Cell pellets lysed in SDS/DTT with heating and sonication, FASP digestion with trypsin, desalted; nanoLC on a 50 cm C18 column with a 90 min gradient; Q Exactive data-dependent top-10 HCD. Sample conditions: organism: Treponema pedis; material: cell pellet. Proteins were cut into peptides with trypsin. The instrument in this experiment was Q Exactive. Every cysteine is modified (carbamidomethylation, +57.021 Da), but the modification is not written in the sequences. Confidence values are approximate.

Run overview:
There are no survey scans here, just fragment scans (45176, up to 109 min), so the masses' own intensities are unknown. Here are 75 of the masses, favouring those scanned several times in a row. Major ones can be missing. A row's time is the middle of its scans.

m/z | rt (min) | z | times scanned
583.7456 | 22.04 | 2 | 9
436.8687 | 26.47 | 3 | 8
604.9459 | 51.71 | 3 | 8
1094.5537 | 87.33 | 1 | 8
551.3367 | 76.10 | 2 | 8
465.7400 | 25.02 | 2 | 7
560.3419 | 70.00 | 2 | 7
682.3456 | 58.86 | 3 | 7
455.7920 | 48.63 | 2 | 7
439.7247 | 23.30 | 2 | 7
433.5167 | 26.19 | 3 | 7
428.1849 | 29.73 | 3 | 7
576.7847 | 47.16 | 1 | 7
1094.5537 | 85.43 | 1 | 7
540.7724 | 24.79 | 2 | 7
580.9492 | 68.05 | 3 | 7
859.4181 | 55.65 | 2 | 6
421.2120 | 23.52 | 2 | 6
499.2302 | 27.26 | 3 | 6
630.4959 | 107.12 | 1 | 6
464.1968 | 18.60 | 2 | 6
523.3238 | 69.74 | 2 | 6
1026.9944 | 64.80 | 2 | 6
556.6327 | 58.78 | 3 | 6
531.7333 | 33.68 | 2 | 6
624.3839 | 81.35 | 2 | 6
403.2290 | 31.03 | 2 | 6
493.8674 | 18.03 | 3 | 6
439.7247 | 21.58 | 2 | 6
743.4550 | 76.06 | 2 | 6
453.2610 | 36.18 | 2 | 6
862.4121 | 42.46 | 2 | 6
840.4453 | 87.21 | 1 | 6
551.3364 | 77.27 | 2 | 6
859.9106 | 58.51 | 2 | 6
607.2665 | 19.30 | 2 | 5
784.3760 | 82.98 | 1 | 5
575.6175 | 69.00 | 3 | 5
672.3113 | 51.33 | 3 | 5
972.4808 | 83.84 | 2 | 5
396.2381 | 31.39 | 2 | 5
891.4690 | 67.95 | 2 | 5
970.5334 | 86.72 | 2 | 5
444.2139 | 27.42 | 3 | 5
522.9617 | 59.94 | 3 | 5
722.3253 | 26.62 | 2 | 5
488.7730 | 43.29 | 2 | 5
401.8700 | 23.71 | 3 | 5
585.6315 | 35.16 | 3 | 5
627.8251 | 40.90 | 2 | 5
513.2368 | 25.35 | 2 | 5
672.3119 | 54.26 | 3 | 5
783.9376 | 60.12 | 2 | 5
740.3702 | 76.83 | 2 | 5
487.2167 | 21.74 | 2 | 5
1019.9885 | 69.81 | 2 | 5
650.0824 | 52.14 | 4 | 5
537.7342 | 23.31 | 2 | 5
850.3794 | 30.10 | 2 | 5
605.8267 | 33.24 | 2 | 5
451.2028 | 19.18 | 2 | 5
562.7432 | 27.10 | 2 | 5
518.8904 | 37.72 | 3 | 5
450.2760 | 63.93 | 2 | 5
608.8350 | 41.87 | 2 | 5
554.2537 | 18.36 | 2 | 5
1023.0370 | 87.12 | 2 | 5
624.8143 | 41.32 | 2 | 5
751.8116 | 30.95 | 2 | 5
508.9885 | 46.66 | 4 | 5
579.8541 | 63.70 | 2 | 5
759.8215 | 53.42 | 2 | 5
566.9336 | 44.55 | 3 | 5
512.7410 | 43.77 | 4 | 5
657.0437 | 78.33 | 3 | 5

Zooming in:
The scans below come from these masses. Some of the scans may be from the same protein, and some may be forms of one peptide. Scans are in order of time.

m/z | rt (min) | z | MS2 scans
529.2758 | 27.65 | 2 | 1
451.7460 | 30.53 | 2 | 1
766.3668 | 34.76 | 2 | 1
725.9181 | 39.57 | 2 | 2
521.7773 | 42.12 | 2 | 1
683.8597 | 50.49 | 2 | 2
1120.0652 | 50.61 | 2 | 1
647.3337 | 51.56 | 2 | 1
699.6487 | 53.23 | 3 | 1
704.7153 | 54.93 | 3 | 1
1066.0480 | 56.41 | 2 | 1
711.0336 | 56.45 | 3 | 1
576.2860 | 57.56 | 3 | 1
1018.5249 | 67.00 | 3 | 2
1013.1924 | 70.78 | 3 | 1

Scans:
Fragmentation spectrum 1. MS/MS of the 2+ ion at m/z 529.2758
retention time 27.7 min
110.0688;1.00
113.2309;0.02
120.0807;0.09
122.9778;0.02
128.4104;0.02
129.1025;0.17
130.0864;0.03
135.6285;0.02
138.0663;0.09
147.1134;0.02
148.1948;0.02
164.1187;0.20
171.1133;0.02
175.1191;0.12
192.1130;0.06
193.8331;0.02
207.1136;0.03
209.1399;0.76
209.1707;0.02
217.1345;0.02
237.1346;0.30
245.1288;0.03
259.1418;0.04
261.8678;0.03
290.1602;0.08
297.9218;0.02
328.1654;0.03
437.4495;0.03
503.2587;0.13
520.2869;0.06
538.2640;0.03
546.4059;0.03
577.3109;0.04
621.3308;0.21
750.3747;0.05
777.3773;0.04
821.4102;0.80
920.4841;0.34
Matched peaks: 175.1191 y(1) | 520.2869 y(4) | 621.3308 y(5) | 750.3747 y(6) | 821.4102 y(7) | 920.4841 y(8) | 237.1346 b(2) | 538.2640 b(5) | 259.1418 y(2)-NH3 | 503.2587 y(4)-NH3 | 290.1602 b(3)-H2O | 209.1399 a(2) | 171.1133 int VA | 217.1345 int PF-CO | 245.1288 int PF | 110.0688 immonium H | 120.0807 immonium F
Call: HVAETPFTR (firm)

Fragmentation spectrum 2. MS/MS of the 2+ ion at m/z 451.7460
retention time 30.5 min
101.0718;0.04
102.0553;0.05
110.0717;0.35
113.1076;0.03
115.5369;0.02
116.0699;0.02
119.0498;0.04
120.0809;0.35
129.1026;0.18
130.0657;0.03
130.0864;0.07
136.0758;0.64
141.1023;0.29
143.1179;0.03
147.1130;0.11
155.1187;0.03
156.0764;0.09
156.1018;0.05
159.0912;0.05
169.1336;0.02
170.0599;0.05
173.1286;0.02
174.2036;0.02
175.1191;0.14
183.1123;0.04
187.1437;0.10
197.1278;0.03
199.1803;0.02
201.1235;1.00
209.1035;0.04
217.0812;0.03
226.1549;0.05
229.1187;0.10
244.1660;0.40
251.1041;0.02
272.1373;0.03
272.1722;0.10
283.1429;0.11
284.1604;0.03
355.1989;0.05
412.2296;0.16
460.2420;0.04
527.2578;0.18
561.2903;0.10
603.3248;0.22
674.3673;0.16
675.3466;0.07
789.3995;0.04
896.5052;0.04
Matched peaks: 147.1130 y(1) | 244.1660 y(2) | 460.2420 y(4) | 561.2903 y(5) | 674.3673 y(6) | 229.1187 b(2) | 129.1026 y(1)-H2O | 130.0864 y(1)-NH3 | 226.1549 y(2)-H2O | 355.1989 y(3)-H2O | 201.1235 a(2) | 102.0553 immonium E
Call: DILTSEPK (firm)

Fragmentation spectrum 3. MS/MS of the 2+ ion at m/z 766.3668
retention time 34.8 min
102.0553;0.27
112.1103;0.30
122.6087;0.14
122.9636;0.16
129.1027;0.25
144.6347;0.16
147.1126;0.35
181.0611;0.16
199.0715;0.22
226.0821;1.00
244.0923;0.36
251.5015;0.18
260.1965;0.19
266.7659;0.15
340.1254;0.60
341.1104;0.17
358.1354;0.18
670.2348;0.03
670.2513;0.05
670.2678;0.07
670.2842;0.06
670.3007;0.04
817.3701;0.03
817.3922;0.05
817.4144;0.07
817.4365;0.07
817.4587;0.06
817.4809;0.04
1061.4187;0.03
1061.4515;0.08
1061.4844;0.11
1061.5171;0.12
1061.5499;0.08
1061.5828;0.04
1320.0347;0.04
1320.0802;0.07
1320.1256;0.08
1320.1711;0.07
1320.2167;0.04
Matched peaks: 147.1126 y(1) | 260.1965 y(2) | 817.4365 y(7) | 1061.5171 y(9) | 244.0923 b(2) | 358.1354 b(3) | 129.1027 y(1)-H2O | 226.0821 b(2)-H2O | 340.1254 b(3)-H2O | 341.1104 b(3)-NH3 | 102.0553 a(1)
Call: ENNLDENTENVLK (firm)

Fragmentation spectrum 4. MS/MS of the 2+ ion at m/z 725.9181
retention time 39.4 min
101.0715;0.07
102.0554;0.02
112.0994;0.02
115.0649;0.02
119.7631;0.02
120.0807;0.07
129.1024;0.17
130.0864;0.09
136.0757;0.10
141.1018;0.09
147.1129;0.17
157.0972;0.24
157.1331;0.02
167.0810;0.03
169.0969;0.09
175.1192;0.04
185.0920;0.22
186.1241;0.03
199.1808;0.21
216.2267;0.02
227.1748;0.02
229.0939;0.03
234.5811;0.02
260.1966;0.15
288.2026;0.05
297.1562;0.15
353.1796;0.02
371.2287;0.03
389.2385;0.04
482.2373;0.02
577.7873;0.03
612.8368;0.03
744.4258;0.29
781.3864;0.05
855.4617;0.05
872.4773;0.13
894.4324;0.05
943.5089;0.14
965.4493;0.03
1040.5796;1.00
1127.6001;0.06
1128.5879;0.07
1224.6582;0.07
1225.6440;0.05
Matched peaks: 147.1129 y(1) | 260.1966 y(2) | 389.2385 y(3) | 744.4258 y(7) | 872.4773 y(8) | 943.5089 y(9) | 1040.5796 y(10) | 1127.6001 y(11) | 1224.6582 y(12) | 612.8368 y(12) 2+ | 227.1748 b(2) | 129.1024 y(1)-H2O | 130.0864 y(1)-NH3 | 371.2287 y(3)-H2O | 855.4617 y(8)-NH3 | 199.1808 a(2) | 141.1018 int PA-CO | 157.0972 int PS-CO | 167.0810 int PS-H2O | 169.0969 int PA | 185.0920 int PS | 297.1562 int PAQ | 353.1796 int PSPA | 482.2373 int PAQGQ | 101.0715 immonium Q | 102.0554 immonium E
Call: LIPSPAQGQAVEIK (firm)

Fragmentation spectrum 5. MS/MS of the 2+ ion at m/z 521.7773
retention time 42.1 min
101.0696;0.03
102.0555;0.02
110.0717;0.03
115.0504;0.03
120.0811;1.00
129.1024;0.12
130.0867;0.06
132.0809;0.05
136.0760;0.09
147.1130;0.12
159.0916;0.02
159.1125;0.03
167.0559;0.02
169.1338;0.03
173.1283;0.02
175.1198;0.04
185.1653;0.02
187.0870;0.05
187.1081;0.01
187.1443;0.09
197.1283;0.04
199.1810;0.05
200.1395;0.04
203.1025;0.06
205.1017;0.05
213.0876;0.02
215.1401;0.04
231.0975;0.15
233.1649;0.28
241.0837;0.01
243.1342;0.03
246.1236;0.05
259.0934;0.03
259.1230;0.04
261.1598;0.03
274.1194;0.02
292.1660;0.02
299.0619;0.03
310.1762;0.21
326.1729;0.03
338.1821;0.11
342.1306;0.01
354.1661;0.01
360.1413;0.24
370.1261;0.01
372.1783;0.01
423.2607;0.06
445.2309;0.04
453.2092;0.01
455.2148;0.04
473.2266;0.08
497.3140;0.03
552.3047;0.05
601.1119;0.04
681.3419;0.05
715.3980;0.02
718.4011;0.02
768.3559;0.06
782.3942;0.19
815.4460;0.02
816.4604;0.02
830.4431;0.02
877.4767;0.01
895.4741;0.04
Matched peaks: 147.1130 y(1) | 310.1762 y(2) | 423.2607 y(3) | 552.3047 y(4) | 681.3419 y(5) | 782.3942 y(6) | 895.4741 y(7) | 261.1598 b(2) | 129.1024 y(1)-H2O | 130.0867 y(1)-NH3 | 292.1660 y(2)-H2O | 233.1649 a(2) | 187.1443 int LT-CO | 197.1283 int LT-H2O | 203.1025 int TE-CO | 213.0876 int TE-H2O | 215.1401 int LT | 231.0975 int TE | 241.0837 int EE-H2O | 243.1342 int EI | 259.0934 int EE | 342.1306 int TEE-H2O | 354.1661 int EEI-H2O | 360.1413 int TEE | 372.1783 int EEI | 473.2266 int LTEE | 102.0555 immonium E | 120.0811 immonium F | 136.0760 immonium Y
Call: FLTEEIYK (firm)

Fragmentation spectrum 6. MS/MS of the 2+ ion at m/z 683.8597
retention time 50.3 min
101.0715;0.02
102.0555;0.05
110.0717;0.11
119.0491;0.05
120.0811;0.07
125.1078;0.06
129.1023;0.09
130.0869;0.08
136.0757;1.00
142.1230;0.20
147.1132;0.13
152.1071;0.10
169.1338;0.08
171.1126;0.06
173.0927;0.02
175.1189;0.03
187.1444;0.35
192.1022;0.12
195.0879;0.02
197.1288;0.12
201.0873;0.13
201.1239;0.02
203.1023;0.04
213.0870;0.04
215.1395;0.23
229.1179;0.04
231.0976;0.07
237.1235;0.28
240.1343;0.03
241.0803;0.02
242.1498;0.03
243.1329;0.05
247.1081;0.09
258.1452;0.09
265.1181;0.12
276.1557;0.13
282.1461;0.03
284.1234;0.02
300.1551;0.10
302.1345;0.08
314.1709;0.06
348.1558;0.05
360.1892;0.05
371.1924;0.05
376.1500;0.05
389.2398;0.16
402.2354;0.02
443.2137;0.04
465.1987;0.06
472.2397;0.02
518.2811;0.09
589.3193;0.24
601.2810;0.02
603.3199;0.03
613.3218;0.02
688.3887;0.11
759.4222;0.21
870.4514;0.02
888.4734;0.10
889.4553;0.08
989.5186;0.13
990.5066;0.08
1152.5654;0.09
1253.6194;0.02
Matched peaks: 147.1132 y(1) | 276.1557 y(2) | 389.2398 y(3) | 518.2811 y(4) | 589.3193 y(5) | 688.3887 y(6) | 759.4222 y(7) | 888.4734 y(8) | 989.5186 y(9) | 1152.5654 y(10) | 1253.6194 y(11) | 215.1395 b(2) | 129.1023 y(1)-H2O | 130.0869 y(1)-NH3 | 258.1452 y(2)-H2O | 870.4514 y(8)-H2O | 197.1288 b(2)-H2O | 360.1892 b(3)-H2O | 187.1444 a(2) | 171.1126 int AV | 173.0927 int EA-CO | 201.0873 int EA | 203.1023 int TE-CO | 213.0870 int TE-H2O | 231.0976 int TE | 237.1235 int TY-CO | 242.1498 int AVA | 243.1329 int EL | 247.1081 int TY-H2O | 265.1181 int TY | 282.1461 int EAV-H2O | 284.1234 int TEA-H2O | 300.1551 int EAV | 302.1345 int TEA | 314.1709 int AEL | 371.1924 int EAVA | 443.2137 int AELE | 465.1987 int YTEA | 102.0555 immonium E | 136.0757 immonium Y
Call: LTYTEAVAELEK (firm)

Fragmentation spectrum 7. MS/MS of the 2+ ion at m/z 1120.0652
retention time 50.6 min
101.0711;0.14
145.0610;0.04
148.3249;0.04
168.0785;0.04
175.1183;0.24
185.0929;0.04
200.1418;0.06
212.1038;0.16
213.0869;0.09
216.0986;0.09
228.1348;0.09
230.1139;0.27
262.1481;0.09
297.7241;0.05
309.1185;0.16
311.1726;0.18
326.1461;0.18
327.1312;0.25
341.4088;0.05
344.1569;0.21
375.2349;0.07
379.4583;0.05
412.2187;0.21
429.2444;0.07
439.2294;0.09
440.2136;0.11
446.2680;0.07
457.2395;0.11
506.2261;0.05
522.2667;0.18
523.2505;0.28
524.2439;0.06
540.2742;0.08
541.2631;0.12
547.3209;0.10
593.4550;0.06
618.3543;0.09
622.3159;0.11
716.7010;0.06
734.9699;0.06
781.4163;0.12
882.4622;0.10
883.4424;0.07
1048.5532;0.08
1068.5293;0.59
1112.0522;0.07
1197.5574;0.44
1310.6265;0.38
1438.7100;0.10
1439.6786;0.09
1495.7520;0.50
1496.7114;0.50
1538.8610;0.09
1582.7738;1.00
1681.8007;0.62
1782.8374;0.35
Matched peaks: 175.1183 y(1) | 262.1481 y(2) | 375.2349 y(3) | 446.2680 y(4) | 547.3209 y(5) | 618.3543 y(6) | 781.4163 y(7) | 882.4622 y(8) | 1068.5293 y(10) | 1197.5574 y(11) | 1438.7100 y(13) | 1495.7520 y(14) | 1582.7738 y(15) | 230.1139 b(2) | 344.1569 b(3) | 457.2395 b(4) | 429.2444 y(4)-NH3 | 883.4424 y(17)-NH3 2+ | 212.1038 b(2)-H2O | 213.0869 b(2)-NH3 | 326.1461 b(3)-H2O | 327.1312 b(3)-NH3 | 439.2294 b(4)-H2O | 440.2136 b(4)-NH3 | 540.2742 b(5)-H2O | 541.2631 b(5)-NH3 | 101.0711 a(1) | 145.0610 int SG | 216.0986 int TN | 228.1348 int NL
Call: QTNLTVSGQLEGETYATALSR (firm)

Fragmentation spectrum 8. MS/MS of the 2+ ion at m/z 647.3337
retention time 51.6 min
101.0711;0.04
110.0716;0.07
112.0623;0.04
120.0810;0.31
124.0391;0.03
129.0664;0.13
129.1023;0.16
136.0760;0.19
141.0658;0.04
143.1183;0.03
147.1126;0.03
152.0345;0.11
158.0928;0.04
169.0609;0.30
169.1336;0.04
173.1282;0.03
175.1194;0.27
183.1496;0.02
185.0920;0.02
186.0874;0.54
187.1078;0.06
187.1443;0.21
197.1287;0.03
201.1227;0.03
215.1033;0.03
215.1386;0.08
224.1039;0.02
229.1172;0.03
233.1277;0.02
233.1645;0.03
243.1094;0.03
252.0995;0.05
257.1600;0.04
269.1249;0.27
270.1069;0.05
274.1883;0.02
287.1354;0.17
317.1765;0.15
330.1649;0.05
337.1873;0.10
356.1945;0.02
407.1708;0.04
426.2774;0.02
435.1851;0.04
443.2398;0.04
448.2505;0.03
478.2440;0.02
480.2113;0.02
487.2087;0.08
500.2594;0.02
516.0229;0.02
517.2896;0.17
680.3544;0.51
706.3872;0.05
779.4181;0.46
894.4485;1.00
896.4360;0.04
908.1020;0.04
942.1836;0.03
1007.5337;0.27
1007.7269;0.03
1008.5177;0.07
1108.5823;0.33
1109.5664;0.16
Matched peaks: 175.1194 y(1) | 274.1883 y(2) | 517.2896 y(4) | 680.3544 y(5) | 779.4181 y(6) | 894.4485 y(7) | 1007.5337 y(8) | 1108.5823 y(9) | 186.0874 b(2) | 287.1354 b(3) | 257.1600 y(2)-NH3 | 443.2398 y(3)-NH3 | 500.2594 y(4)-NH3 | 169.0609 b(2)-NH3 | 269.1249 b(3)-H2O | 270.1069 b(3)-NH3 | 158.0928 a(2) | 187.1078 int DV-CO | 187.1443 int TI-CO | 197.1287 int TI-H2O | 201.1227 int ID-CO | 215.1033 int DV | 215.1386 int TI | 229.1172 int ID | 330.1649 int TID | 407.1708 int YGW | 435.1851 int DVYG | 101.0711 immonium Q | 136.0760 immonium Y
Call: GQTIDVYGWVR (firm)

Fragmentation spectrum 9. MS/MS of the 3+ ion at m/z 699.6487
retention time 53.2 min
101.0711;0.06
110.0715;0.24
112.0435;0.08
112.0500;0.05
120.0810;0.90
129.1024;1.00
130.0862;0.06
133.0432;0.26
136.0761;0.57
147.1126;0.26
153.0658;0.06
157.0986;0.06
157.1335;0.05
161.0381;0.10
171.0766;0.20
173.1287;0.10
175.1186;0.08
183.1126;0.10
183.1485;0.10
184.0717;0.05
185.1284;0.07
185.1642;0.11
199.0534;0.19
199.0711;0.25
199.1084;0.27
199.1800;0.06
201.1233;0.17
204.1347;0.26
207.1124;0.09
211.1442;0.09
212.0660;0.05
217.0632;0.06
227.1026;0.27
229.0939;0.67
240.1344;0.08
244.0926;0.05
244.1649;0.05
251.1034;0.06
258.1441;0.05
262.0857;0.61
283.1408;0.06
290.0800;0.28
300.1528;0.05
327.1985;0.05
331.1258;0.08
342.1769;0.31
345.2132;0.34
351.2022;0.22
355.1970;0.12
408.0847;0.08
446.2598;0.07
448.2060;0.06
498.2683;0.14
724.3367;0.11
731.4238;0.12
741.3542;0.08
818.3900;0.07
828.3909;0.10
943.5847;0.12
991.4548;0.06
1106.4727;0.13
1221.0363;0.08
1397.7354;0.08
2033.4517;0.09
Matched peaks: 147.1126 y(1) | 204.1347 y(2) | 351.2022 y(3) | 498.2683 y(4) | 741.3542 y(6) | 828.3909 y(7) | 290.0800 b(2) | 991.4548 b(8) | 1106.4727 b(9) | 129.1024 y(1)-H2O | 130.0862 y(1)-NH3 | 724.3367 y(6)-NH3 | 133.0432 a(1) | 262.0857 a(2) | 331.1258 int SQD | 355.1970 int PEK | 101.0711 immonium Q | 120.0810 immonium F | 136.0761 immonium Y
Call: CEPEKFSIDYSQDFFGK (firm)
Probable second peptide in the scan: NNLILVTAITPTK/2 at m/z 699.42, with 229.0939 b(2) | 342.1769 b(3) | 345.2132 y(3) | 446.2598 y(4) | 731.4238 y(7) | 943.5847 y(9)

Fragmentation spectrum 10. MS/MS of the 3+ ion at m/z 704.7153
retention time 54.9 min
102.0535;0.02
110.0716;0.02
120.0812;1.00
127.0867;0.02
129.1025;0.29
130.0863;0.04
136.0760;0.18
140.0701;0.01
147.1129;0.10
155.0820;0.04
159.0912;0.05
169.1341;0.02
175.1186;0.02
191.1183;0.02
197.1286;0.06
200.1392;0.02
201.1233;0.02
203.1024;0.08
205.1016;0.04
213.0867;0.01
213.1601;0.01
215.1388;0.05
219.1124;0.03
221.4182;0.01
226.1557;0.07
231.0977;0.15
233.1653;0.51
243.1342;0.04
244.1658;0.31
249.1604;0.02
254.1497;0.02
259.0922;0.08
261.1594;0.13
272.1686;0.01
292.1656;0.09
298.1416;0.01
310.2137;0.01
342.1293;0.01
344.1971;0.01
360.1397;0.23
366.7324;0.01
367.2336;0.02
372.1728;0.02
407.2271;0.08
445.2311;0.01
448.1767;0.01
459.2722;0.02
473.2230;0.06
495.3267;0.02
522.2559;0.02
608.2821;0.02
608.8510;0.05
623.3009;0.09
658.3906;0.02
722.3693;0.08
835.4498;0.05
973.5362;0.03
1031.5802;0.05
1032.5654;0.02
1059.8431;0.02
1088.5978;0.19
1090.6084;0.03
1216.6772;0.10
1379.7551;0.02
Against scan 5, this peptide measures about 1069.58 Da heavier. Shared peaks include scan 5's b(2) and y(1). Shifted by that mass: scan 5's y(2) to 1379.7551 (y(12) here).
Matched peaks: 147.1129 y(1) | 244.1658 y(2) | 407.2271 y(3) | 522.2559 y(4) | 623.3009 y(5) | 722.3693 y(6) | 835.4498 y(7) | 1031.5802 y(9) | 1088.5978 y(10) | 1216.6772 y(11) | 608.8510 y(11) 2+ | 1379.7551 y(12) | 261.1594 b(2) | 129.1025 y(1)-H2O | 130.0863 y(1)-NH3 | 226.1557 y(2)-H2O | 344.1971 b(3)-H2O | 233.1653 a(2) | 127.0867 int GP-CO | 155.0820 int GP | 169.1341 int PV-CO | 197.1286 int PV | 201.1233 int VT | 203.1024 int TE-CO | 213.0867 int TE-H2O | 213.1601 int VI | 215.1388 int LT | 231.0977 int TE | 243.1342 int EI | 254.1497 int GPV | 259.0922 int EE | 292.1656 int YK | 310.2137 int PVI | 342.1293 int TEE-H2O | 360.1397 int TEE | 367.2336 int GPVI | 473.2230 int LTEE | 102.0535 immonium E | 120.0812 immonium F | 136.0760 immonium Y
Call: FLTEEIYKGPVIVTDYPK (firm)

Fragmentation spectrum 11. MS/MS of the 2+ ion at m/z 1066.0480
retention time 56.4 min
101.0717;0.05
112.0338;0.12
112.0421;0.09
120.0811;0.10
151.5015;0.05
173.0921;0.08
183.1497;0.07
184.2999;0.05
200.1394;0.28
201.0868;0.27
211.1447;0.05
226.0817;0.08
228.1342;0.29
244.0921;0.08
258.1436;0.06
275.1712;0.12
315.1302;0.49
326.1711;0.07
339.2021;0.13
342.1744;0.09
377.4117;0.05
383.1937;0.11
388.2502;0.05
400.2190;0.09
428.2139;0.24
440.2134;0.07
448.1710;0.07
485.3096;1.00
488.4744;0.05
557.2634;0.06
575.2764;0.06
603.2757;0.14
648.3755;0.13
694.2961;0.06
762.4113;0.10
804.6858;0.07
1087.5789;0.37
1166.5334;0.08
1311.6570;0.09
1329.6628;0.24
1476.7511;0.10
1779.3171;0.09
Matched peaks: 275.1712 y(2) | 388.2502 y(3) | 485.3096 y(4) | 648.3755 y(5) | 762.4113 y(6) | 1087.5789 y(9) | 1329.6628 y(12) | 1476.7511 y(13) | 201.0868 b(2) | 315.1302 b(3) | 428.2139 b(4) | 258.1436 y(2)-NH3 | 1311.6570 y(12)-H2O | 173.0921 a(2) | 400.2190 a(4) | 183.1497 int PL-CO | 200.1394 int NI-CO | 211.1447 int PL | 226.0817 int EN-H2O | 228.1342 int NI | 244.0921 int EN | 326.1711 int PVE | 339.2021 int PLQ | 342.1744 int NIN | 440.2134 int PVEN | 603.2757 int PVENY | 101.0717 immonium Q | 120.0811 immonium F
Call: AENINLFGNAPVENYPLQK (firm)

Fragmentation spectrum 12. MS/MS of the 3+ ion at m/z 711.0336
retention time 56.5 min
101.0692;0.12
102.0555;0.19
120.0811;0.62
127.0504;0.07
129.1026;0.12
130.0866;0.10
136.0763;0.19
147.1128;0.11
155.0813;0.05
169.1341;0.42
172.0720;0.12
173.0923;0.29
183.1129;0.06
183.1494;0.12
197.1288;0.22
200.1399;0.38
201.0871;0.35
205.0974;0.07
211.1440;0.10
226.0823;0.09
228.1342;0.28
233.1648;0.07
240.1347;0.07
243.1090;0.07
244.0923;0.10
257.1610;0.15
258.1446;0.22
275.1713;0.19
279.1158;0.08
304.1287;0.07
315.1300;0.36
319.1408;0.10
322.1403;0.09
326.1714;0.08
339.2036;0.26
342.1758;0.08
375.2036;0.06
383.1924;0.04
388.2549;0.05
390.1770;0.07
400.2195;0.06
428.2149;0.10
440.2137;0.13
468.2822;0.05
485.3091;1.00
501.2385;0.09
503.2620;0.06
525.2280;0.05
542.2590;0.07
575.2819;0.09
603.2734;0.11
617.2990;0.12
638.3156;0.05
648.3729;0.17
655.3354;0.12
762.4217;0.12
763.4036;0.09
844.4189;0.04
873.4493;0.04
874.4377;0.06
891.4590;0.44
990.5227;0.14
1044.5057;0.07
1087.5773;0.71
Same neutral mass as scan 11, at another charge and at about the same time. Recurring here: that scan's b(3), b(4), y(2), y(3), y(4), y(5), y(6) and y(9).
Matched peaks: 147.1128 y(1) | 275.1713 y(2) | 388.2549 y(3) | 485.3091 y(4) | 648.3729 y(5) | 762.4217 y(6) | 891.4590 y(7) | 990.5227 y(8) | 1087.5773 y(9) | 201.0871 b(2) | 315.1300 b(3) | 428.2149 b(4) | 542.2590 b(5) | 655.3354 b(6) | 1044.5057 b(10) | 129.1026 y(1)-H2O | 130.0866 y(1)-NH3 | 257.1610 y(2)-H2O | 258.1446 y(2)-NH3 | 468.2822 y(4)-NH3 | 873.4493 y(7)-H2O | 874.4377 y(7)-NH3 | 525.2280 b(5)-NH3 | 638.3156 b(6)-NH3 | 173.0923 a(2) | 400.2195 a(4) | 169.1341 int PV-CO | 172.0720 int GN | 183.1494 int PL-CO | 197.1288 int PV | 200.1399 int NI-CO | 205.0974 int FG | 211.1440 int PL | 226.0823 int EN-H2O | 228.1342 int NI | 243.1090 int GNA | 244.0923 int EN | 319.1408 int FGN | 326.1714 int PVE | 339.2036 int PLQ | 342.1758 int NIN | 375.2036 int NLF | 390.1770 int FGNA | 440.2137 int PVEN | 603.2734 int PVENY | 102.0555 immonium E | 120.0811 immonium F | 136.0763 immonium Y
Call: AENINLFGNAPVENYPLQK (firm)

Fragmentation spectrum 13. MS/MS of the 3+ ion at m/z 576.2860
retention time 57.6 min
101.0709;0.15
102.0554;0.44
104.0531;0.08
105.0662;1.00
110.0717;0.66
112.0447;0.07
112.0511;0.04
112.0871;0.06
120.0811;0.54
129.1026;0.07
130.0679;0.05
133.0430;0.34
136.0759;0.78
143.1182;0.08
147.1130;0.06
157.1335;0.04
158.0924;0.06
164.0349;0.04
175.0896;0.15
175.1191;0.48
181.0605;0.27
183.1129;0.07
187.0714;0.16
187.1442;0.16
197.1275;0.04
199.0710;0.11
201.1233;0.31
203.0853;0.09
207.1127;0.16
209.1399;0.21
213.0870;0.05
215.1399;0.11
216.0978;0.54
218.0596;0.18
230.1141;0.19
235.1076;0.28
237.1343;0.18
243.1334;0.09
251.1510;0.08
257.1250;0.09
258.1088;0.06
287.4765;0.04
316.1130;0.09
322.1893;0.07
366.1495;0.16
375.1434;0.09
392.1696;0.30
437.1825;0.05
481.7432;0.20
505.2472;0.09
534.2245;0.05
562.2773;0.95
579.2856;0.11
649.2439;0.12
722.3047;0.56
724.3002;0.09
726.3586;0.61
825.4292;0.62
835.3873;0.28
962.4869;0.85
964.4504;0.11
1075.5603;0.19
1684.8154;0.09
Matched peaks: 175.1191 y(1) | 579.2856 y(4) | 726.3586 y(5) | 825.4292 y(6) | 962.4869 y(7) | 481.7432 y(7) 2+ | 1075.5603 y(8) | 216.0978 b(2) | 158.0924 y(1)-NH3 | 199.0710 b(2)-NH3 | 175.0896 int MA-CO | 203.0853 int MA | 207.1127 int AY-CO | 209.1399 int HV-CO | 235.1076 int AY | 237.1343 int HV | 251.1510 int IH | 322.1893 int AIH | 366.1495 int MAY | 437.1825 int MAYA | 101.0709 immonium Q | 102.0554 immonium E | 104.0531 immonium M | 110.0717 immonium H | 112.0871 immonium R-NH3 | 120.0811 immonium F | 136.0759 immonium Y
Call: SQMAYAIHVFFQER (firm)
Probable second peptide in the scan: AGEEFDIELCGLGCR/3 at m/z 575.93, with 258.1088 b(3) | 392.1696 y(3) | 562.2773 y(5) | 649.2439 b(6) | 722.3047 y(6) | 835.3873 y(7)

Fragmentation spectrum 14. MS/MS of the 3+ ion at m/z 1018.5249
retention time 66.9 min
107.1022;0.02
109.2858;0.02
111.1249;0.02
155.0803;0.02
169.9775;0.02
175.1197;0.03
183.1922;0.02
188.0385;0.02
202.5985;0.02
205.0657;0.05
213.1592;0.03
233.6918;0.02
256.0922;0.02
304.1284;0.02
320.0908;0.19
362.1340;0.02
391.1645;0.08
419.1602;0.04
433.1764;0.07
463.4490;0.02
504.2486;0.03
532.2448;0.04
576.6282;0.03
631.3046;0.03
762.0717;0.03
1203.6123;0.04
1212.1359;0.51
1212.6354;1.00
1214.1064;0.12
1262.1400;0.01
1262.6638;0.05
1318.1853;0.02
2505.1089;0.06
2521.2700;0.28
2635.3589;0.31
Matched peaks: 175.1197 y(1) | 1212.1359 y(22) 2+ | 2635.3589 y(24) | 1318.1853 y(24) 2+ | 205.0657 b(2) | 320.0908 b(3) | 419.1602 b(4) | 532.2448 b(5) | 631.3046 b(6) | 1203.6123 y(22)-NH3 2+ | 256.0922 b(3)-CH4SO | 391.1645 a(4) | 504.2486 a(5) | 1212.6354 y(22) 2+ 13C
Call: GM[Oxidation]DVLVPGLGEIIGGSEREENLEILQNR (tentative)

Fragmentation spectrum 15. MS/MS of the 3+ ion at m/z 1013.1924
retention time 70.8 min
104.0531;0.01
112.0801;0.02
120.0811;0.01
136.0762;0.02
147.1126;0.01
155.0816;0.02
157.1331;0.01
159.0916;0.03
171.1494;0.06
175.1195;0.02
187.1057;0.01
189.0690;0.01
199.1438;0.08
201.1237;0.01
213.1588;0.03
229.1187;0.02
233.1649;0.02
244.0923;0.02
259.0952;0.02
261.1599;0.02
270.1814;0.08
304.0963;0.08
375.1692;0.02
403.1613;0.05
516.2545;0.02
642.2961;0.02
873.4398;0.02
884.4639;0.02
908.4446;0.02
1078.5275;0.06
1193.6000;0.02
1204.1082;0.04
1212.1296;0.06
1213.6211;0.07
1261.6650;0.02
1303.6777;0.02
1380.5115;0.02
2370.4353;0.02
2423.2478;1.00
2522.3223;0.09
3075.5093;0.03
Matched peaks: 175.1195 y(1) | 2423.2478 y(22) | 1212.1296 y(22) 2+ | 2522.3223 y(23) | 1261.6650 y(23) 2+ | 189.0690 b(2) | 304.0963 b(3) | 403.1613 b(4) | 516.2545 b(5) | 375.1692 a(4) | 155.0816 int PG | 213.1588 int VL | 244.0923 int EN | 104.0531 immonium M
Call: GMDVLVPGLGEIIGGSEREENLEILQNR (tentative)

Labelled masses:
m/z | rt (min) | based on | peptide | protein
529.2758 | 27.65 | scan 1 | HVAETPFTR | asnC
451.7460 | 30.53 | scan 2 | DILTSEPK | asnC
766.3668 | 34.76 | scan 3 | ENNLDENTENVLK | asnC
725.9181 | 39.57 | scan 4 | LIPSPAQGQAVEIK | asnC
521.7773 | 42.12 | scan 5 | FLTEEIYK | asnC
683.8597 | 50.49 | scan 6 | LTYTEAVAELEK | asnC
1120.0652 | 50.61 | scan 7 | QTNLTVSGQLEGETYATALSR | asnC
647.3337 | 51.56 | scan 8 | GQTIDVYGWVR | asnC
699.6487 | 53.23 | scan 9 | CEPEKFSIDYSQDFFGK | asnC
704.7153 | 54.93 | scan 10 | FLTEEIYKGPVIVTDYPK | asnC
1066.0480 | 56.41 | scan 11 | AENINLFGNAPVENYPLQK | asnC
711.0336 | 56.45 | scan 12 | AENINLFGNAPVENYPLQK | asnC
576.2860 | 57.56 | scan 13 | SQMAYAIHVFFQER | asnC
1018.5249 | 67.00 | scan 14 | GM[Oxidation]DVLVPGLGEIIGGSEREENLEILQNR (uncertain) | asnC, if the peptide is right
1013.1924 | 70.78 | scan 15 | GMDVLVPGLGEIIGGSEREENLEILQNR (uncertain) | asnC, if the peptide is right

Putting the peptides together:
- Scans 1, 2, 3, 4, 5, 6, 7, 8, 9, 10, 11, 12 and 13: 12 peptides of Asparagine--tRNA ligase (asnC, S5ZWS3, Treponema pedis). These scans cover residues 7-25, 54-66, 80-112, 141-154, 195-232, 309-329 and 351-368 of its 473 residues. Scans 14 and 15 may belong here too.